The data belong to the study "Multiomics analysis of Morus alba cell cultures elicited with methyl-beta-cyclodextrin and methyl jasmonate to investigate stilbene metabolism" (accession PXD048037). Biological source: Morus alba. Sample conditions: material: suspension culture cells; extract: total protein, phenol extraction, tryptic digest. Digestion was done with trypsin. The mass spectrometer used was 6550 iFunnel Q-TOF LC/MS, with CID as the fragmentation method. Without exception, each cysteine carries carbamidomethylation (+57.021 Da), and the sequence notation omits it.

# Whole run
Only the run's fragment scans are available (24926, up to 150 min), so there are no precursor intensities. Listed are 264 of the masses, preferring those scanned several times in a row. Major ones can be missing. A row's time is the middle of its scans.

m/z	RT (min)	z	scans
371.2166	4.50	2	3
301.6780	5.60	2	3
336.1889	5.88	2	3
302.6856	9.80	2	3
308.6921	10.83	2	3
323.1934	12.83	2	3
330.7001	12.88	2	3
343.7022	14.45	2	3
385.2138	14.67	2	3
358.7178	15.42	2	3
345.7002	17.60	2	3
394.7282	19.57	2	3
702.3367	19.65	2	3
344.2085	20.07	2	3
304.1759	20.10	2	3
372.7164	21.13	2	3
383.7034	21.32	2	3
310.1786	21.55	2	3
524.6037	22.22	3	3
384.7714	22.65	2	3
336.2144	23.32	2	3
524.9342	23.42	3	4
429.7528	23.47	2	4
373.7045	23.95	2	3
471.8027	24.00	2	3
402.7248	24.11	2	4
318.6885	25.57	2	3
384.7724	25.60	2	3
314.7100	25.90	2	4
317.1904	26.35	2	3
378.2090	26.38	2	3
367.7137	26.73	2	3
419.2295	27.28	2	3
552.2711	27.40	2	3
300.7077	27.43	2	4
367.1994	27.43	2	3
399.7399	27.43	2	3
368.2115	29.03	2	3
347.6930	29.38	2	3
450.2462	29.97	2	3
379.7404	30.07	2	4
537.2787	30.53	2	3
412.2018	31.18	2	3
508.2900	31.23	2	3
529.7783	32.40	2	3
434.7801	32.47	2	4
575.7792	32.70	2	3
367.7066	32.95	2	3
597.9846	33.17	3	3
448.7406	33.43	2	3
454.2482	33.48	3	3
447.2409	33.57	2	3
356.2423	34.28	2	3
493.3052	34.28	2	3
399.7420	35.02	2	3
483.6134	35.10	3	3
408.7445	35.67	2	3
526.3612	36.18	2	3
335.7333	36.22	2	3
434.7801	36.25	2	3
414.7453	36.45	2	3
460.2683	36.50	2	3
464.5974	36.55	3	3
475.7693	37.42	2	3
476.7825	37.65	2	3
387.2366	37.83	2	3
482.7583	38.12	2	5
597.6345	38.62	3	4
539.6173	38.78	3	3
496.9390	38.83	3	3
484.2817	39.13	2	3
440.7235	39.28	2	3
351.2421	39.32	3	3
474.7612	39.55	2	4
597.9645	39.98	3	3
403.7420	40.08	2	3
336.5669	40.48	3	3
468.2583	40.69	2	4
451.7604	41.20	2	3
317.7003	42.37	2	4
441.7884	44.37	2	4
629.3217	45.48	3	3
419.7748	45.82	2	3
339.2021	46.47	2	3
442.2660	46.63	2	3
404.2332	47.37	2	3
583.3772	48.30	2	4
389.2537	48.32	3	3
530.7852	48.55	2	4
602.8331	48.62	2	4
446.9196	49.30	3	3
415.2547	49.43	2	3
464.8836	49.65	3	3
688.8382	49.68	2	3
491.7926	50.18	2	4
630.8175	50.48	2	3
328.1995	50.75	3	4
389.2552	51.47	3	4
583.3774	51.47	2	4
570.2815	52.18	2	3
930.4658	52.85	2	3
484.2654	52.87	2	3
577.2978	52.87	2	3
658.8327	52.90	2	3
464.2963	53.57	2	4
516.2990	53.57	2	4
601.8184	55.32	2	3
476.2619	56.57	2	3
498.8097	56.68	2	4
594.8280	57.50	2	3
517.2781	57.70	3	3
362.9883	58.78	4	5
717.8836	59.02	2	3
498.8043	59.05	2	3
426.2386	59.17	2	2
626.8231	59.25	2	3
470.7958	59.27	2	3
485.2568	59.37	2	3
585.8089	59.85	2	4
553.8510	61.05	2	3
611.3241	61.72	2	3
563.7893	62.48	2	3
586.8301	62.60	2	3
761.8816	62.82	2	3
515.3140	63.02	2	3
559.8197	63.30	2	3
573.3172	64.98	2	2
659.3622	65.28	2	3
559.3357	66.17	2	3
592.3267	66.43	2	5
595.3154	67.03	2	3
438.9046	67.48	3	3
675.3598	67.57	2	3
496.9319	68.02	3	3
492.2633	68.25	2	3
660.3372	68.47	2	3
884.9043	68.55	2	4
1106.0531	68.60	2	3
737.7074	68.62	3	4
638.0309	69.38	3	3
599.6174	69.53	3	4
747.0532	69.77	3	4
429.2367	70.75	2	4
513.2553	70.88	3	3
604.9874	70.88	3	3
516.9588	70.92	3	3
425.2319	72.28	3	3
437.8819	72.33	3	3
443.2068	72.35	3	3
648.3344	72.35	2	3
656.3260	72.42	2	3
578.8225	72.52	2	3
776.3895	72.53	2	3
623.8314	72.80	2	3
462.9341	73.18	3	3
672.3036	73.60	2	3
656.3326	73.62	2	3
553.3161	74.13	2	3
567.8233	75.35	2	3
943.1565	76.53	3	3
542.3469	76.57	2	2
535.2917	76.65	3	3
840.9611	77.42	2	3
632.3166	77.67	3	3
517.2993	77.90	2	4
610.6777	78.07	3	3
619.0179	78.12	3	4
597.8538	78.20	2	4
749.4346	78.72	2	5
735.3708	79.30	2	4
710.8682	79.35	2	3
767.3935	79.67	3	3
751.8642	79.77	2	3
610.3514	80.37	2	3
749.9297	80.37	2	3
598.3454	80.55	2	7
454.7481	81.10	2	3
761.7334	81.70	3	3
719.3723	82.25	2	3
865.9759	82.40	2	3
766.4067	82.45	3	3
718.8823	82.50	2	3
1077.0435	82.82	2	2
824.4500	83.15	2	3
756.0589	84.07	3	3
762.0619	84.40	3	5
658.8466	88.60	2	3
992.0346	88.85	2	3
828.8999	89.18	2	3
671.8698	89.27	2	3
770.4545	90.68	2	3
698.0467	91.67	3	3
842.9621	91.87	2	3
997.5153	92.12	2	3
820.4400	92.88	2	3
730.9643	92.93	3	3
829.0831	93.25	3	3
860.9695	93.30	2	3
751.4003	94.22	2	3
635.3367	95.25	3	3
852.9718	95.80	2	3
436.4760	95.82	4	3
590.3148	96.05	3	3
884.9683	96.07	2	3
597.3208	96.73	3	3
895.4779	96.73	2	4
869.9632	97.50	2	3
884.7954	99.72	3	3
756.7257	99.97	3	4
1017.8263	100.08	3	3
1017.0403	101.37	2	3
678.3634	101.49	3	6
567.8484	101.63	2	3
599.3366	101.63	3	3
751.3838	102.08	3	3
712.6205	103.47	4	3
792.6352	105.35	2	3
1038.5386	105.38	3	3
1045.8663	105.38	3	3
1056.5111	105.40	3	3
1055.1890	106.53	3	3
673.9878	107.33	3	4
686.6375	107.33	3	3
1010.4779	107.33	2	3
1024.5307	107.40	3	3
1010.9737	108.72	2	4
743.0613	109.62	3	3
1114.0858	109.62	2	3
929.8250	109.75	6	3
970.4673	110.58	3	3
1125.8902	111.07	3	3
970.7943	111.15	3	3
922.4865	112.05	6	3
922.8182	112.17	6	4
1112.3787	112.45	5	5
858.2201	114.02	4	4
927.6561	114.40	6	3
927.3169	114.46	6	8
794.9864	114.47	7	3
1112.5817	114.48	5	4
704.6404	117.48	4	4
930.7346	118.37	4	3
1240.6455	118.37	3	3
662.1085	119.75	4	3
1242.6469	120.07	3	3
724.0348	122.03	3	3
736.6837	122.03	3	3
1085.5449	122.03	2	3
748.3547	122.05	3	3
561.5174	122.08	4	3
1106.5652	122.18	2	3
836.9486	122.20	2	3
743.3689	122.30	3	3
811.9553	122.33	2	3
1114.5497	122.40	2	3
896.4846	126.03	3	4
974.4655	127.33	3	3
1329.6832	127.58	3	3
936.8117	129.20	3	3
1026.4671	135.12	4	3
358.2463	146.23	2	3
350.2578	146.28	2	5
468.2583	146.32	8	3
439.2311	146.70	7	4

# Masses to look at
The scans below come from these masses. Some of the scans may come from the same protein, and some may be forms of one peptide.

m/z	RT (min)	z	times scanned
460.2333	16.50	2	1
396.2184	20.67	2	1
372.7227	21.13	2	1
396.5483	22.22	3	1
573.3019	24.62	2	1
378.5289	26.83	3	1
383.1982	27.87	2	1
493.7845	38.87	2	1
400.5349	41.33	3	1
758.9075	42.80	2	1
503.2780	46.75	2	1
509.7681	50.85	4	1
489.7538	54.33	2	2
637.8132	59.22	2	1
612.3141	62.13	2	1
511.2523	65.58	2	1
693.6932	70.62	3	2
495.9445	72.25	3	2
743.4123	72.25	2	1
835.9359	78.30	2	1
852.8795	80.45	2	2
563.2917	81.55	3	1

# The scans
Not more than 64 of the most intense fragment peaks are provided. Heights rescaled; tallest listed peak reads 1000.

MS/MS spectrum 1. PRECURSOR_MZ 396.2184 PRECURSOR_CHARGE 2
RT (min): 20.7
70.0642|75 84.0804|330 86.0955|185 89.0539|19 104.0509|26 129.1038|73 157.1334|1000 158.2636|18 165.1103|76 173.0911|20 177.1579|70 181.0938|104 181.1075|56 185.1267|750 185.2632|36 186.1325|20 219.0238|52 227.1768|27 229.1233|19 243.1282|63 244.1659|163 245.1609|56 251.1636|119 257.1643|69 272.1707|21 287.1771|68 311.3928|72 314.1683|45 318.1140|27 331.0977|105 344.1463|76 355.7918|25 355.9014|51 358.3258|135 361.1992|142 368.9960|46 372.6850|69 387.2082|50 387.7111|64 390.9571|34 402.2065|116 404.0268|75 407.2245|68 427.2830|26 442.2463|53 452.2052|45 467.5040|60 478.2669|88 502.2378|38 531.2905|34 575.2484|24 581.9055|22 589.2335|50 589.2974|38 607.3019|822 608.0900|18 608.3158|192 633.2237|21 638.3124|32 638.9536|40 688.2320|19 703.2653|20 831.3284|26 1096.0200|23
Peak identities: 244.1659 y2 | 407.2245 y3 | 478.2669 y4 | 607.3019 y5 | 185.1267 b2 | 314.1683 b3 | 589.2974 y5-H2O | 157.1334 a2 | 387.2082 precursor-H2O 2+ | 70.0642 immonium P | 84.0804 immonium K-NH3 | 86.0955 immonium L/I | 186.1325 b2 isotope
Interpretation: AIEAYPK - good, 85%
From: Probable bifunctional methylthioribulose-1-phosphate dehydratase/enolase-phosphatase E1 (L484_011320, W9R946, Morus notabilis)

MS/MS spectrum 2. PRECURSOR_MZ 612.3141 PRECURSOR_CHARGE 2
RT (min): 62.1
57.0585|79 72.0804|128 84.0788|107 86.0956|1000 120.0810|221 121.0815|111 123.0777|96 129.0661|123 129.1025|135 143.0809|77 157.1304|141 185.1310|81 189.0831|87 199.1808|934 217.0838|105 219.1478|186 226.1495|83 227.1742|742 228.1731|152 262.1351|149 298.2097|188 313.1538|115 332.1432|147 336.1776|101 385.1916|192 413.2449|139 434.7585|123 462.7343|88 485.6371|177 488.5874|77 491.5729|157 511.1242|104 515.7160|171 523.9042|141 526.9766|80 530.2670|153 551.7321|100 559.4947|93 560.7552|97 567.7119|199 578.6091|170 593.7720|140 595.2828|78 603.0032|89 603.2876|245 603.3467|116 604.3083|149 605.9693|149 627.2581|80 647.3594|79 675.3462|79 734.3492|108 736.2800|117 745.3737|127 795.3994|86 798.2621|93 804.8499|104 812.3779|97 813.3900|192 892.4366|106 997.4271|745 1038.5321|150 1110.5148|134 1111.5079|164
Peak identities: none made
Interpretation: no peptide assigned

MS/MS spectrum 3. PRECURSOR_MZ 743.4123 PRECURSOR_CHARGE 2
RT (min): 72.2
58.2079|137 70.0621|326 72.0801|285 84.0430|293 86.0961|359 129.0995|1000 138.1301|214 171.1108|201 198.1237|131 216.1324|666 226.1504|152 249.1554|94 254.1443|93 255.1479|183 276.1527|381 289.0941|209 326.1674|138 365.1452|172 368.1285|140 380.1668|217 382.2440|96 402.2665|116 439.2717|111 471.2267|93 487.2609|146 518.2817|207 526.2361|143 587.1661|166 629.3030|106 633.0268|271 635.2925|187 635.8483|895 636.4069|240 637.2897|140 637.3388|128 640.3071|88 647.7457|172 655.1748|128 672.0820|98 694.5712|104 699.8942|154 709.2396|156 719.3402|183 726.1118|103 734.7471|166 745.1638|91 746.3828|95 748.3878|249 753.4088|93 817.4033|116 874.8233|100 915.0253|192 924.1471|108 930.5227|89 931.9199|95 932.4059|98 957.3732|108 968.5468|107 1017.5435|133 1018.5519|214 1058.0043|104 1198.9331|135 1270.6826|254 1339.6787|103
Peak identities: 276.1527 y2 | 518.2817 y4 | 746.3828 y6 | 930.5227 y8 | 1017.5435 y9 | 1270.6826 y12 | 635.8483 y12 2+ | 699.8942 y13 2+ | 216.1324 b2 | 968.5468 b10 | 198.1237 b2-H2O | 382.2440 internal KPGV | 72.0801 immonium V | 84.0430 immonium E-H2O | 86.0961 immonium L/I
Interpretation: SKPGVSALIDELEK - firm, 99%
From: Glycine-rich protein (L484_021067, W9R1K2, Morus notabilis)

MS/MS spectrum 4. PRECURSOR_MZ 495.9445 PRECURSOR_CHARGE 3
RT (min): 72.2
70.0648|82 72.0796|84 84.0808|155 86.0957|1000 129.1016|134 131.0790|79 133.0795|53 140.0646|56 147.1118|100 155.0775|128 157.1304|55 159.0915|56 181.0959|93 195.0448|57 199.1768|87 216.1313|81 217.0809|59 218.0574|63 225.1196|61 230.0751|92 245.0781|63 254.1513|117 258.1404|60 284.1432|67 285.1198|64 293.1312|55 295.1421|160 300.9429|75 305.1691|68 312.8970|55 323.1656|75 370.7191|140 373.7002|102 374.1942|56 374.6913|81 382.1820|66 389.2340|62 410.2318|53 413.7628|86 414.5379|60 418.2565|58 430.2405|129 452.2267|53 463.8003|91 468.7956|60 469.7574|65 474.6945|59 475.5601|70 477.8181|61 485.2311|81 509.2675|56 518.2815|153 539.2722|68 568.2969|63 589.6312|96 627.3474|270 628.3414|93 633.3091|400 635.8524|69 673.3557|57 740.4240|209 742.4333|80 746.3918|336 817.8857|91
Same neutral mass as scan 3, in a different charge state and at about the same time. Shared peaks include that scan's b2, y4, y6 and y12 2+.
Peak identities: 147.1118 y1 | 389.2340 y3 | 518.2815 y4 | 633.3091 y5 | 746.3918 y6 | 373.7002 y6 2+ | 430.2405 y7 2+ | 509.2675 y9 2+ | 635.8524 y12 2+ | 216.1313 b2 | 627.3474 b7 | 740.4240 b8 | 370.7191 b8 2+ | 129.1016 y1-H2O | 258.1404 y2-H2O | 539.2722 b6-NH3 | 305.1691 b7-H2O 2+ | 418.2565 b9-H2O 2+ | 217.0809 internal DE-CO | 245.0781 internal DE | 254.1513 internal PGV | 70.0648 immonium P | 72.0796 immonium V | 84.0808 immonium K-NH3 | 86.0957 immonium L/I
Interpretation: SKPGVSALIDELEK - firm, 99%
From: Glycine-rich protein (L484_021067, W9R1K2, Morus notabilis)

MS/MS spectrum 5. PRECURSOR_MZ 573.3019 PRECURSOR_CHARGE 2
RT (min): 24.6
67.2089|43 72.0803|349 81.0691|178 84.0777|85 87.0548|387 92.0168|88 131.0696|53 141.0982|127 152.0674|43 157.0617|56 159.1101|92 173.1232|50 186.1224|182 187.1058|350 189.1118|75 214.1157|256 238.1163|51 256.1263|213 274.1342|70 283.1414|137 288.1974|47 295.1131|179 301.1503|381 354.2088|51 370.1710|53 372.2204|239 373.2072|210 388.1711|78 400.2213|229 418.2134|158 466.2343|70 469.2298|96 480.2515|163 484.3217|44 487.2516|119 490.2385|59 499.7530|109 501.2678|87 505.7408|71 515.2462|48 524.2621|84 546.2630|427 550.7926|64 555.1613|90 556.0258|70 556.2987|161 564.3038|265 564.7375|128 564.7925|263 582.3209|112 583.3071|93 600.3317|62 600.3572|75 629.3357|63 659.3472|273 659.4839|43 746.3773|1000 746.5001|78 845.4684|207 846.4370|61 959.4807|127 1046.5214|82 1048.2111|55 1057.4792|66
Peak identities: 546.2630 y5 | 659.3472 y6 | 746.3773 y7 | 959.4807 y9 | 480.2515 y9 2+ | 1046.5214 y10 | 187.1058 b2 | 301.1503 b3 | 400.2213 b4 | 487.2516 b5 | 600.3317 b6 | 515.2462 y10-NH3 2+ | 283.1414 b3-H2O | 582.3209 b6-H2O | 583.3071 b6-NH3 | 159.1101 a2 | 564.7925 precursor-NH3 2+ | 72.0803 immonium V | 87.0548 immonium N
Interpretation: VSNVSLGANER - firm, 99%
From: Protein vip1 (L484_017758, W9RDT5, Morus notabilis)

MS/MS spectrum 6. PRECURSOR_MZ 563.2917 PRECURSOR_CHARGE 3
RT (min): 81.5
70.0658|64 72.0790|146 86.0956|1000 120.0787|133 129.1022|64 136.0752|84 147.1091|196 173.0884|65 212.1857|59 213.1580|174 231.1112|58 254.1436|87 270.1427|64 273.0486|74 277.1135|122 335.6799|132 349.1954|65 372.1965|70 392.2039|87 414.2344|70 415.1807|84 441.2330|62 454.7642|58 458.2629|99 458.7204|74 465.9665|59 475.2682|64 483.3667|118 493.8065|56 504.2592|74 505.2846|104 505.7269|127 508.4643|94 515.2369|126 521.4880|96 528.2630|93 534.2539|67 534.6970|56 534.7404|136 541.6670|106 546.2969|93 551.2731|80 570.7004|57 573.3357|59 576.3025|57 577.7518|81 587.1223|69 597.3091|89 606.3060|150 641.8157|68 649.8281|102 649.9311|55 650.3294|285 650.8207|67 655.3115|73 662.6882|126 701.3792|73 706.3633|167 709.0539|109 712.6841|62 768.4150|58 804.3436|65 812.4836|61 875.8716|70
Peak identities: 573.3357 y5 | 504.2592 y9 2+ | 606.3060 y11 2+ | 649.8281 y12 2+ | 706.3633 y13 2+ | 277.1135 b2 | 534.2539 b5 | 597.3091 y11-H2O 2+ | 372.1965 b3-H2O | 72.0790 immonium V | 86.0956 immonium L/I | 120.0787 immonium F
Interpretation: EFLSGFFDTAVGNKR - good, 90%
From: Probable bifunctional methylthioribulose-1-phosphate dehydratase/enolase-phosphatase E1 (L484_011320, W9R946, Morus notabilis)

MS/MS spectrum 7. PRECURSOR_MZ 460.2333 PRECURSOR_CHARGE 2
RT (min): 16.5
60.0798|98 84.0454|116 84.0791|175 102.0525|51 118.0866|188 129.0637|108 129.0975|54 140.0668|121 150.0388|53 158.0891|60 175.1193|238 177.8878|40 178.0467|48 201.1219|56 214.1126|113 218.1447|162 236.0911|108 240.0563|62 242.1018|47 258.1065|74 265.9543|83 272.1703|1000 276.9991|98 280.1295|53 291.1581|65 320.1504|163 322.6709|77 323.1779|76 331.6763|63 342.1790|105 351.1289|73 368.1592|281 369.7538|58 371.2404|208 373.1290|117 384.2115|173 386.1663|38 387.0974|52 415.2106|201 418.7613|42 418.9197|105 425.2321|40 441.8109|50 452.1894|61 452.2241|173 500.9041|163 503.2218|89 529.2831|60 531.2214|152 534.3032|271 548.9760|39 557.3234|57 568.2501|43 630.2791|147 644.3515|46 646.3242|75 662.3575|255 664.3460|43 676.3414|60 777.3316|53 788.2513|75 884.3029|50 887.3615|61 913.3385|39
Peak identities: 175.1193 y1 | 272.1703 y2 | 371.2404 y3 | 534.3032 y4 | 662.3575 y5 | 258.1065 b2 | 386.1663 b3 | 368.1592 b3-H2O | 531.2214 b4-H2O | 630.2791 b5-H2O | 84.0454 immonium E-H2O
Interpretation: EQQYVPR - firm, 98%
From: Glycine-rich protein (L484_021067, W9R1K2, Morus notabilis)

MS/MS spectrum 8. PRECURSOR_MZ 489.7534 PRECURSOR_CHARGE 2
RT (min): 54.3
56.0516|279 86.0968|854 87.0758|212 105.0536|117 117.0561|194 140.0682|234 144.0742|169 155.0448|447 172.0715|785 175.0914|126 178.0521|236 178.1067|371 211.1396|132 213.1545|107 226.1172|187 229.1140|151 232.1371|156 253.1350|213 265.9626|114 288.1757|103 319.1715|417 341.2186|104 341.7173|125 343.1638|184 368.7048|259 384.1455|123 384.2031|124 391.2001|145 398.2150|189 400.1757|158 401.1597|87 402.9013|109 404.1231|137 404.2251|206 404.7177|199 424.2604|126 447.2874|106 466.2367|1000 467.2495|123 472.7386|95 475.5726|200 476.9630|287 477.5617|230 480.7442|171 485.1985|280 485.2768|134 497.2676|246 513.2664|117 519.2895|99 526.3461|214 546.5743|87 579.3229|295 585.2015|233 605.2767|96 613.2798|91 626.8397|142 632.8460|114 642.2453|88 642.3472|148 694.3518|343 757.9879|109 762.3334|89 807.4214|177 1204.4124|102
Peak identities: 232.1371 y2 | 319.1715 y3 | 466.2367 y4 | 579.3229 y5 | 694.3518 y6 | 807.4214 y7 | 404.2251 y7 2+ | 172.0715 b2 | 400.1757 b4 | 513.2664 b5 | 155.0448 b2-NH3 | 144.0742 a2 | 480.7442 precursor-H2O 2+ | 86.0968 immonium L/I
Interpretation: GNLDIFSGR - firm, 99%
From: PLAT domain-containing protein (L484_003952, W9RJ27, Morus notabilis)

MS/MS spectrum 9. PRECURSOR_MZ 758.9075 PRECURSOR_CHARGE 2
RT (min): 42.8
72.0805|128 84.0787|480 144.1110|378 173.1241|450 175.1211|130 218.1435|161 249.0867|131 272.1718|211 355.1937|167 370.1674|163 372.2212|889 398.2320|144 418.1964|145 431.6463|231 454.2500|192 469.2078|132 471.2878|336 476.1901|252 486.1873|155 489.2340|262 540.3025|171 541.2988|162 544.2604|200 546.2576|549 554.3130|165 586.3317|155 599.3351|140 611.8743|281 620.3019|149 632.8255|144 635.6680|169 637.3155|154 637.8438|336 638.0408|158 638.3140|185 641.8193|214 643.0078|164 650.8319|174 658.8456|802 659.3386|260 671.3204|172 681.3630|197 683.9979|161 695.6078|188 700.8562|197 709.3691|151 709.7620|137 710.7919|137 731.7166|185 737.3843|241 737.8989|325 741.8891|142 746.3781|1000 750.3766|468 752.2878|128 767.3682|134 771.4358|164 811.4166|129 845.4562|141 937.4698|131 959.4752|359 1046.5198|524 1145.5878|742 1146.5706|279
Relative to scan 5, the neutral mass is about 371.21 Da heavier. Recurring here: that scan's y5, y6, y7, y9 and y10. Shifted by that mass: that scan's b4 to 771.4358 (b7 here).
Peak identities: 175.1211 y1 | 418.1964 y3 | 489.2340 y4 | 546.2576 y5 | 659.3386 y6 | 746.3781 y7 | 845.4562 y8 | 959.4752 y9 | 1046.5198 y10 | 1145.5878 y11 | 658.8456 y12 2+ | 372.2212 b3 | 471.2878 b4 | 771.4358 b7 | 355.1937 b3-NH3 | 540.3025 b5-H2O | 541.2988 b5-NH3 | 173.1241 a2 | 750.3766 precursor-NH3 2+ | 72.0805 immonium V
Interpretation: TVK(carb)VSNVSLGANER - good, 90%
From: Protein vip1 (L484_017758, W9RDT5, Morus notabilis)

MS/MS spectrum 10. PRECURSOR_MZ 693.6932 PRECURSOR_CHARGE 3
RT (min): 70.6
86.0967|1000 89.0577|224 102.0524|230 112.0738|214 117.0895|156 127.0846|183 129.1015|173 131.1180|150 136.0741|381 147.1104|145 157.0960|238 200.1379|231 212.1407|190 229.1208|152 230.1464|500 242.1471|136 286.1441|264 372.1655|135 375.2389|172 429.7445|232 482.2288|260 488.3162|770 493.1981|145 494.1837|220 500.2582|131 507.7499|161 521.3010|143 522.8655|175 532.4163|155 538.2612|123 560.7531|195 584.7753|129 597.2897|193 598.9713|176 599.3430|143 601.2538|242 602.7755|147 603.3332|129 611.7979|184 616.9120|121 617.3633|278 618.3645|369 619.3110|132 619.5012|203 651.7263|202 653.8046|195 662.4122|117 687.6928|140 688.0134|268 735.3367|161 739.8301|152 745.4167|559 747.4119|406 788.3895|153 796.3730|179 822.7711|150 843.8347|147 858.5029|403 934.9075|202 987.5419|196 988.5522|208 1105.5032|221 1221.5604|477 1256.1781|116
Peak identities: 375.2389 y3 | 488.3162 y4 | 617.3633 y5 | 745.4167 y6 | 858.5029 y7 | 987.5419 y8 | 230.1464 b2 | 747.4119 b7 | 1221.5604 b11 | 796.3730 b14 2+ | 599.3430 y5-H2O | 212.1407 b2-H2O | 602.7755 b11-NH3 2+ | 687.6928 precursor-H2O 3+ | 688.0134 precursor-NH3 3+ | 242.1471 internal IQ | 619.3110 internal PSVSFT | 86.0967 immonium L/I | 988.5522 y8 isotope
Interpretation: TKPSVSFTDEEIQELTVR - good, 90%
From: Malate dehydrogenase (L484_015952, W9QNR6, Morus notabilis)

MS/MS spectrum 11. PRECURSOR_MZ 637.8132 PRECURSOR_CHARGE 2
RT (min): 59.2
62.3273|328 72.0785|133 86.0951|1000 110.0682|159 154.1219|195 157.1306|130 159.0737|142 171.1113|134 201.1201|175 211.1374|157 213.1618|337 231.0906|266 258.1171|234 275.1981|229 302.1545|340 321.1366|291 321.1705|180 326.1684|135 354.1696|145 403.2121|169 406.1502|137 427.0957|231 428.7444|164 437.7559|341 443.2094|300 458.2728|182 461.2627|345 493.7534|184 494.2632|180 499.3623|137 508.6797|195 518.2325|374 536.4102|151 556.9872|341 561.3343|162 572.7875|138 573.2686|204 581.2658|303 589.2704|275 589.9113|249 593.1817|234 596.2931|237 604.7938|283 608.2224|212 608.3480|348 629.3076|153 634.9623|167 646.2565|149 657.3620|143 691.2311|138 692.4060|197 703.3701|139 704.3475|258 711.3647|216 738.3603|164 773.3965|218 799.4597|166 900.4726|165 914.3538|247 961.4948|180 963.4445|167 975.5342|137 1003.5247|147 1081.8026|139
Peak identities: 403.2121 y3 | 518.2325 y4 | 589.2704 y5 | 773.3965 y7 | 572.7875 y10 2+ | 443.2094 y8-NH3 2+ | 354.1696 b3-H2O | 738.3603 b7-H2O | 86.0951 immonium L/I
Interpretation: EELEALADPMR selected as M+1 - firm, 98%
From: Uncharacterized protein (L484_013791, W9QQG0, Morus notabilis)

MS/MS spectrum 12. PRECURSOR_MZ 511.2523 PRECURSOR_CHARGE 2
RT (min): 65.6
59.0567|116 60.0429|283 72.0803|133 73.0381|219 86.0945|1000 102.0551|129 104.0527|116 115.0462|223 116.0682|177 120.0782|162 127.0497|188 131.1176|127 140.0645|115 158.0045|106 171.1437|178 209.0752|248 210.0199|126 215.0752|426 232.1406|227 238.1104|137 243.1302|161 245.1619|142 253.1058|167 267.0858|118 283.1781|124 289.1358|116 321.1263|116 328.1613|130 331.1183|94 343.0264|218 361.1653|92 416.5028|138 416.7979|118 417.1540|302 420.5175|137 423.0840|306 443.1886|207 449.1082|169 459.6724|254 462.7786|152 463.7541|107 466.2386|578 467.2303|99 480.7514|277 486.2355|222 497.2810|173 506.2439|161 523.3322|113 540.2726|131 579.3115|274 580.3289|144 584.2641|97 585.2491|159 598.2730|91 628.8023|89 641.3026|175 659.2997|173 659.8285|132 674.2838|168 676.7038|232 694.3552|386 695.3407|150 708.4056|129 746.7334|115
Relative to scan 8, the neutral mass is about 43.00 Da heavier. Shared peaks include that scan's y2, y4 and y6. Moved by the same mass: scan 8's b2 to 215.0752.
Peak identities: 232.1406 y2 | 466.2386 y4 | 694.3552 y6 | 215.0752 b2 | 328.1613 b3 | 443.1886 b4 | 86.0945 immonium L/I | 120.0782 immonium F
Interpretation: (carb)-GNLDIFSGR - good, 90%
From: PLAT domain-containing protein (L484_003952, W9RJ27, Morus notabilis)

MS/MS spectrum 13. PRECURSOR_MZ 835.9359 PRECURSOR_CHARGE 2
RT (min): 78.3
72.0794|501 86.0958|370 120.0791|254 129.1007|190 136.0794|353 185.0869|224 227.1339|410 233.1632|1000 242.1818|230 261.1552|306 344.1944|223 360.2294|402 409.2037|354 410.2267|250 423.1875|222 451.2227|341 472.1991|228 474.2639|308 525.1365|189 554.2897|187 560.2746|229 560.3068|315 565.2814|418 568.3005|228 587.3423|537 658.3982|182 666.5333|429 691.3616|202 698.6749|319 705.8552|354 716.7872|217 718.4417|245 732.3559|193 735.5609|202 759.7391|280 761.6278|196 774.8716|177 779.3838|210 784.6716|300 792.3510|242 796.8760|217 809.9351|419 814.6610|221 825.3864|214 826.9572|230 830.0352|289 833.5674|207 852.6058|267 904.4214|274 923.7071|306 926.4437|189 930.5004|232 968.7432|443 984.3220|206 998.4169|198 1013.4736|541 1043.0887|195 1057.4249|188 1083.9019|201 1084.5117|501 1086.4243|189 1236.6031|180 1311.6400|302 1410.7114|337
Peak identities: 409.2037 y3 | 825.3864 y7 | 926.4437 y8 | 1013.4736 y9 | 1084.5117 y10 | 1311.6400 y13 | 1410.7114 y14 | 705.8552 y14 2+ | 779.3838 y15 2+ | 261.1552 b2 | 360.2294 b3 | 474.2639 b5 | 658.3982 b7 | 129.1007 y1-H2O | 1236.6031 y12-H2O | 233.1632 a2 | 72.0794 immonium V | 86.0958 immonium L/I | 120.0791 immonium F
Interpretation: IFVGGLASTVTESDFK - firm, 99%
From: RNA-binding protein Musashi-2-like protein (L484_009513, W9R476, Morus notabilis)

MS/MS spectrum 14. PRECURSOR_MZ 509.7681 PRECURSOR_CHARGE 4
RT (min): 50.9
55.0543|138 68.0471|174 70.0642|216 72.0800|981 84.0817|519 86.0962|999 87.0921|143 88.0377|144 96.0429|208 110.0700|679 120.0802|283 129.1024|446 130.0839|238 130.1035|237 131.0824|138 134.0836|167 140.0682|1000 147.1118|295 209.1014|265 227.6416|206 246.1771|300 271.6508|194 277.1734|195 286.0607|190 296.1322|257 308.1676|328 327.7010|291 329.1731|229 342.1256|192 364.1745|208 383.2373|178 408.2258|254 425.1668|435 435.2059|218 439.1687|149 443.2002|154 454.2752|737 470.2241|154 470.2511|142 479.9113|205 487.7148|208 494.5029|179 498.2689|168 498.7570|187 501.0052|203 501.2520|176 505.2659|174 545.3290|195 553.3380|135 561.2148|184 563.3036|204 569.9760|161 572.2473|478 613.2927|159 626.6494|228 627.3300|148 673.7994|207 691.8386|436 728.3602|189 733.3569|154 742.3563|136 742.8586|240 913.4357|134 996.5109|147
Peak identities: 147.1118 y1 | 246.1771 y2 | 383.2373 y3 | 454.2752 y4 | 227.6416 y4 2+ | 553.3380 y5 | 277.1734 y5 2+ | 327.7010 y6 2+ | 498.2689 y9 2+ | 408.2258 y11 3+ | 626.6494 y16 3+ | 296.1322 b3 | 443.2002 b4 | 572.2473 b5 | 913.4357 b8 | 691.8386 b12 2+ | 742.3563 b13 2+ | 129.1024 y1-H2O | 130.0839 y1-NH3 | 733.3569 b13-H2O 2+ | 131.0824 a2 | 505.2659 precursor-H2O 4+ | 209.1014 internal AH | 308.1676 internal VAH | 342.1256 internal PED | 470.2241 internal KPED | 70.0642 immonium P | 72.0800 immonium V | 84.0817 immonium K-NH3 | 86.0962 immonium L/I | 88.0377 immonium D | 110.0700 immonium H | 120.0802 immonium F | 742.8586 b13 2+ isotope
Interpretation: GTHFEIEVKPEDTVAHVK - fair, 75%

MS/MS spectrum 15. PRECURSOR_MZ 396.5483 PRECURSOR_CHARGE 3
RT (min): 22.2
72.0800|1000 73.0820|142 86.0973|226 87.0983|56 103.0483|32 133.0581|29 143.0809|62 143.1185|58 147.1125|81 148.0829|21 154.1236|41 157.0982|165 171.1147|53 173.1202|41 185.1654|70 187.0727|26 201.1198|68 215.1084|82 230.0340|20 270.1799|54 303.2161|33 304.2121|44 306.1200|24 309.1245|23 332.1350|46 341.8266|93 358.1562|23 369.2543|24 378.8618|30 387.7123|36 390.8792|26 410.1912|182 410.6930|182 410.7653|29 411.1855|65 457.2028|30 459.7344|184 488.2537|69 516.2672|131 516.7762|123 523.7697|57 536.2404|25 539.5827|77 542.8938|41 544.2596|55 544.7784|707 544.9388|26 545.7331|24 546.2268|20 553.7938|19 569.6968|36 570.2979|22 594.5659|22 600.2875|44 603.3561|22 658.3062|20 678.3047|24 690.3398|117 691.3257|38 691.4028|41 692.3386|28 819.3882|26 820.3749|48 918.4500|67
Peak identities: 303.2161 y2 | 690.3398 y5 | 819.3882 y6 | 410.1912 y6 2+ | 918.4500 y7 | 459.7344 y7 2+ | 516.2672 y8 2+ | 544.7784 y9 2+ | 157.0982 b2 | 270.1799 b3 | 369.2543 b4 | 390.8792 precursor-NH3 3+ | 72.0800 immonium V | 86.0973 immonium L/I | 73.0820 immonium V isotope | 410.6930 y6 2+ isotope
Interpretation: VGIVEEEEKR - firm, 99%
From: Protein vip1 (L484_017758, W9RDT5, Morus notabilis)

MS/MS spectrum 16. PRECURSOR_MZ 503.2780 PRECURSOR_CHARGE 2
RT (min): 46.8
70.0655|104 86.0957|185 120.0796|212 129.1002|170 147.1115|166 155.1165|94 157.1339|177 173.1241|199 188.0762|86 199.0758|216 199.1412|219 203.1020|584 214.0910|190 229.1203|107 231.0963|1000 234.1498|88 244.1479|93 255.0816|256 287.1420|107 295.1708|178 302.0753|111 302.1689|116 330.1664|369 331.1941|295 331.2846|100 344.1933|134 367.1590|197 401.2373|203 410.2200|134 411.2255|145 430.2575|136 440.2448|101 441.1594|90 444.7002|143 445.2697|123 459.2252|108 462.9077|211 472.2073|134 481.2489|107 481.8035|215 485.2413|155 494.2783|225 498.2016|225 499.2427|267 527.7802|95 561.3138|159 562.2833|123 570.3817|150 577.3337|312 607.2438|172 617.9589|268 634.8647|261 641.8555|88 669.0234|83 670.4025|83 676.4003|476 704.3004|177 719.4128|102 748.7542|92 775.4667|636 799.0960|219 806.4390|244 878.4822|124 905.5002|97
Peak identities: 147.1115 y1 | 331.1941 y3 | 430.2575 y4 | 577.3337 y5 | 676.4003 y6 | 775.4667 y7 | 231.0963 b2 | 330.1664 b3 | 129.1002 y1-H2O | 411.2255 b4-H2O | 203.1020 a2 | 302.1689 a3 | 494.2783 precursor-H2O 2+ | 344.1933 internal FVP | 70.0655 immonium P | 120.0796 immonium F
Interpretation: TEVVFVPSK - good, 90%
From: Mitochondrial import inner membrane translocase subunit TIM44 (L484_005019, W9RRU8, Morus notabilis)

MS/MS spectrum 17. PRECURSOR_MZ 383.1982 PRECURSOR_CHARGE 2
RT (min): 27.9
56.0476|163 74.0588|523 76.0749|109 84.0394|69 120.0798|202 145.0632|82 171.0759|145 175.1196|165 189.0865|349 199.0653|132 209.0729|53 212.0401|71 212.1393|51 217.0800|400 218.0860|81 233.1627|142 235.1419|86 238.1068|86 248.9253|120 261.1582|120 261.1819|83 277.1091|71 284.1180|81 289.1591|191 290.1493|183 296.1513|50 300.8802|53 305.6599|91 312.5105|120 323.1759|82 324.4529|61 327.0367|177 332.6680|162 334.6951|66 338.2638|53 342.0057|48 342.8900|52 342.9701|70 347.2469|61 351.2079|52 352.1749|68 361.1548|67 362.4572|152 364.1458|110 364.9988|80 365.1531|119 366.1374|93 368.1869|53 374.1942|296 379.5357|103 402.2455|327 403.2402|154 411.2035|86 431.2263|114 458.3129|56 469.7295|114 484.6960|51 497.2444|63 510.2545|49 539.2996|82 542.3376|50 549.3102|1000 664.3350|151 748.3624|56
Peak identities: 175.1196 y1 | 289.1591 y3 | 402.2455 y4 | 549.3102 y5 | 217.0800 b2 | 364.1458 b3 | 189.0865 a2 | 374.1942 precursor-H2O 2+ | 120.0798 immonium F | 218.0860 b2 isotope
Interpretation: ESFLGGR - fair, 80%
From: Uncharacterized protein (L484_023867, W9RFU6, Morus notabilis), if the peptide is right

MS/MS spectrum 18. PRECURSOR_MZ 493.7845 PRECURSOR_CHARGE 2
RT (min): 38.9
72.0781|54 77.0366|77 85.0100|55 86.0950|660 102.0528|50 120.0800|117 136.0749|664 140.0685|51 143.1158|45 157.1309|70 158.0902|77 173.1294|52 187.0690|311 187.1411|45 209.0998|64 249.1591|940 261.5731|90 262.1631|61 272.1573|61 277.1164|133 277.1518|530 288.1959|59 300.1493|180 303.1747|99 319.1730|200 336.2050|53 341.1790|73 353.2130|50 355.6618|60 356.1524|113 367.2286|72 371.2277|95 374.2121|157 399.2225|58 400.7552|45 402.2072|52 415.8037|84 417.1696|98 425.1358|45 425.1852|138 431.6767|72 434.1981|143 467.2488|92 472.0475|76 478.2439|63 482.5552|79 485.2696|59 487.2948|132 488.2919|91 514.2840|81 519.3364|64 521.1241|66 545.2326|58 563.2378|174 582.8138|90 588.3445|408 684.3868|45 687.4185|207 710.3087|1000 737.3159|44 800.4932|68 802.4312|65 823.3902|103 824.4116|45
Peak identities: 303.1747 y2 | 374.2121 y3 | 487.2948 y4 | 588.3445 y5 | 687.4185 y6 | 800.4932 y7 | 400.7552 y7 2+ | 187.0690 b2 | 300.1493 b3 | 399.2225 b4 | 684.3868 b7 | 158.0902 y1-NH3 | 272.1573 a3 | 371.2277 a4 | 485.2696 precursor-NH3 2+ | 72.0781 immonium V | 86.0950 immonium L/I | 102.0528 immonium E
Interpretation: GEIVTLAQR - firm, 99%
From: alanine transaminase (L484_017993, W9RA79, Morus notabilis)

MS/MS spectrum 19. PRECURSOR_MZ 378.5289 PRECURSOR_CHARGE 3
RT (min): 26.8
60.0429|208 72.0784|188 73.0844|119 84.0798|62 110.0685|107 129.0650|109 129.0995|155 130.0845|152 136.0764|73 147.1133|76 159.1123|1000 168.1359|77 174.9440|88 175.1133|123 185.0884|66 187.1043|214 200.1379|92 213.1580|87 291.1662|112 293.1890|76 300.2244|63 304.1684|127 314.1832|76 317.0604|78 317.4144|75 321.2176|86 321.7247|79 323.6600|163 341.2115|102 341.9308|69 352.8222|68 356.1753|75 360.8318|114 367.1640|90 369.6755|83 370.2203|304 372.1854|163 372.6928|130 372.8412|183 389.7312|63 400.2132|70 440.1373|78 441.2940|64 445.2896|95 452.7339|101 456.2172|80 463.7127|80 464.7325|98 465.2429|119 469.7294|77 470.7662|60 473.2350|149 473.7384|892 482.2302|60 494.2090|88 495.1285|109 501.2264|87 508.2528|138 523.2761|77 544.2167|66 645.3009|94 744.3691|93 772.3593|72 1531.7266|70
Peak identities: 508.2528 y4 | 645.3009 y5 | 744.3691 y6 | 372.6928 y6 2+ | 473.7384 y8 2+ | 523.2761 y9 2+ | 187.1043 b2 | 464.7325 y8-H2O 2+ | 304.1684 b6-H2O 2+ | 159.1123 a2 | 60.0429 immonium S | 72.0784 immonium V | 110.0685 immonium H
Interpretation: SVTTVHGFER selected as M+1 - firm, 98%
From: Pyrabactin resistance 1 protein (A0A6G8IS14, Morus alba)

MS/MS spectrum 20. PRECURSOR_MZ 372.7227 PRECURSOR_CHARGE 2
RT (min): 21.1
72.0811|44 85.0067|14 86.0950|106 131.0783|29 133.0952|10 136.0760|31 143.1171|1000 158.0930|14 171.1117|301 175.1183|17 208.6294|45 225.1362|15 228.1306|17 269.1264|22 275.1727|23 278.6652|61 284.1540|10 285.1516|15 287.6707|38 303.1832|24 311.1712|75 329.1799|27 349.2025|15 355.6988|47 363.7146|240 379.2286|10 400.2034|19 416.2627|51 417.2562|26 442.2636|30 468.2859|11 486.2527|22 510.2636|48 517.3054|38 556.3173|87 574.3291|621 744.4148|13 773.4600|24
Peak identities: 175.1183 y1 | 416.2627 y3 | 517.3054 y4 | 574.3291 y5 | 287.6707 y5 2+ | 171.1117 b2 | 228.1306 b3 | 329.1799 b4 | 442.2636 b5 | 158.0930 y1-NH3 | 556.3173 y5-H2O | 278.6652 y5-H2O 2+ | 311.1712 b4-H2O | 143.1171 a2 | 363.7146 precursor-H2O 2+ | 86.0950 immonium L/I
Interpretation: GLGTIQR - good, 95%
From: UspA domain-containing protein (L484_023651, W9RS34, Morus notabilis)

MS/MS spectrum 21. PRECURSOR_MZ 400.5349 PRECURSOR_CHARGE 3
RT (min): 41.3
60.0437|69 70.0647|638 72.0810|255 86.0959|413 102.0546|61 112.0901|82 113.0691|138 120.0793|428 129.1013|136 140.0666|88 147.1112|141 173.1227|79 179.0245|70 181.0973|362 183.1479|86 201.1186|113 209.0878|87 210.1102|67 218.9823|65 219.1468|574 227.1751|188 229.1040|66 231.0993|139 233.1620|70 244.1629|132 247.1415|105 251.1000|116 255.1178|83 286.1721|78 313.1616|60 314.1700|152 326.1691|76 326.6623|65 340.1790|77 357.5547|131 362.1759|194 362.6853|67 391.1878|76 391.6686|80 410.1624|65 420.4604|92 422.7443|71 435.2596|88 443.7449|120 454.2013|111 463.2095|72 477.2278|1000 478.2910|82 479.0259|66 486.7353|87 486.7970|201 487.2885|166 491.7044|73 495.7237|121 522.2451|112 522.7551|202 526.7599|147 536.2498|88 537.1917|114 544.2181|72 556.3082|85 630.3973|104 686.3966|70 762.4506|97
Peak identities: 362.1759 y5 2+ | 526.7599 y8 2+ | 247.1415 b2 | 477.2278 b4 | 219.1468 a2 | 72.0810 immonium V | 102.0546 immonium E | 120.0793 immonium F
Interpretation: FVTEFHTYR - tentative, 55%
From: Pyrabactin resistance 1 protein (A0A6G8IS14, Morus alba), if the peptide is right

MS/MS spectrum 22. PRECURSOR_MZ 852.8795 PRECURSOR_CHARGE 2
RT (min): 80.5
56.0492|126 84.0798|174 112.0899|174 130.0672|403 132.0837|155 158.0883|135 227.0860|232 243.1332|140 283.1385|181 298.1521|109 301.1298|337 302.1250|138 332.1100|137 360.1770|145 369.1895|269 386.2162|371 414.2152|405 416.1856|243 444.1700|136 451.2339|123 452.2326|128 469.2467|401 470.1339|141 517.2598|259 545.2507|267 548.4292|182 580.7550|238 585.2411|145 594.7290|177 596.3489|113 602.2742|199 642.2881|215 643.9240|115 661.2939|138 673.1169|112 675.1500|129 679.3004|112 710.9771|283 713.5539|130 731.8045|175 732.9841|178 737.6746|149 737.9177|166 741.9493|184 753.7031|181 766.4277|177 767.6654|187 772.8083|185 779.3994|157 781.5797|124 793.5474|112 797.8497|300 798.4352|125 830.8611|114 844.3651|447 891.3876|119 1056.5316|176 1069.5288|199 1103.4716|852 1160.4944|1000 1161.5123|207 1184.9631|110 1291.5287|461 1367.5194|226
Peak identities: 451.2339 y3 | 891.3876 y6 | 1103.4716 y8 | 1160.4944 y9 | 580.7550 y9 2+ | 1291.5287 y10 | 301.1298 b3 | 414.2152 b4 | 545.2507 b5 | 602.2742 b6 | 386.2162 a4 | 517.2598 a5 | 844.3651 precursor-NH3 2+
Interpretation: WGGLMGPDYNYFER - good, 90%
From: PLAT domain-containing protein (L484_003952, W9RJ27, Morus notabilis)

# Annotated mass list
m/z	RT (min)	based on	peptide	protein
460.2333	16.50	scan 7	EQQYVPR	Glycine-rich protein (W9R1K2)
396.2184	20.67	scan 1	AIEAYPK	Probable bifunctional methylthioribulose-1-phosphate dehydratase/enolase-phosphatase E1 (W9R946)
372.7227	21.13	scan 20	GLGTIQR	UspA domain-containing protein (W9RS34)
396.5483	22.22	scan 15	VGIVEEEEKR	Protein vip1 (W9RDT5)
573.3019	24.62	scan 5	VSNVSLGANER	Protein vip1 (W9RDT5)
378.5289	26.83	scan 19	SVTTVHGFER selected as M+1	Pyrabactin resistance 1 protein (A0A6G8IS14)
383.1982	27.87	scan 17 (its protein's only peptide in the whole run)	ESFLGGR (uncertain)	Uncharacterized protein (W9RFU6), if the peptide is right (rests on one peptide)
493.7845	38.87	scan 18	GEIVTLAQR	alanine transaminase (W9RA79)
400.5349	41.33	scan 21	FVTEFHTYR (uncertain)	Pyrabactin resistance 1 protein (A0A6G8IS14), if the peptide is right
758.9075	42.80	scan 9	TVK(carb)VSNVSLGANER	Protein vip1 (W9RDT5)
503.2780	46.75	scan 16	TEVVFVPSK	Mitochondrial import inner membrane translocase subunit TIM44 (W9RRU8)
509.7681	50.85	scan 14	GTHFEIEVKPEDTVAHVK (uncertain)	-
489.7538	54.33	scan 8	GNLDIFSGR	PLAT domain-containing protein (W9RJ27)
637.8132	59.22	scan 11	EELEALADPMR selected as M+1	Uncharacterized protein (W9QQG0)
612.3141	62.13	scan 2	unknown	-
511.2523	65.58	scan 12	(carb)-GNLDIFSGR	PLAT domain-containing protein (W9RJ27)
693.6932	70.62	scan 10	TKPSVSFTDEEIQELTVR	Malate dehydrogenase (W9QNR6)
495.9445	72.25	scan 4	SKPGVSALIDELEK	Glycine-rich protein (W9R1K2)
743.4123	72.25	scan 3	SKPGVSALIDELEK	Glycine-rich protein (W9R1K2)
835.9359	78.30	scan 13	IFVGGLASTVTESDFK	RNA-binding protein Musashi-2-like protein (W9R476)
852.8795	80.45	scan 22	WGGLMGPDYNYFER	PLAT domain-containing protein (W9RJ27)
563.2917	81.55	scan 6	EFLSGFFDTAVGNKR	Probable bifunctional methylthioribulose-1-phosphate dehydratase/enolase-phosphatase E1 (W9R946)

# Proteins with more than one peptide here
- Scans 1 and 6: 2 peptides of Probable bifunctional methylthioribulose-1-phosphate dehydratase/enolase-phosphatase E1 (L484_011320, W9R946, Morus notabilis). These scans cover residues 212-218 and 463-477 of its 543 residues.
- Scans 3, 4 and 7: 2 peptides of Glycine-rich protein (L484_021067, W9R1K2, Morus notabilis). These scans cover residues 52-65 and 361-367 of its 458 residues.
- Scans 5, 9 and 15: 3 peptides of Protein vip1 (L484_017758, W9RDT5, Morus notabilis). These scans cover residues 15-28 and 245-254 of its 291 residues.
- Scans 8, 12 and 22: 2 peptides of PLAT domain-containing protein (L484_003952, W9RJ27, Morus notabilis). These scans cover residues 68-90 of its 190 residues.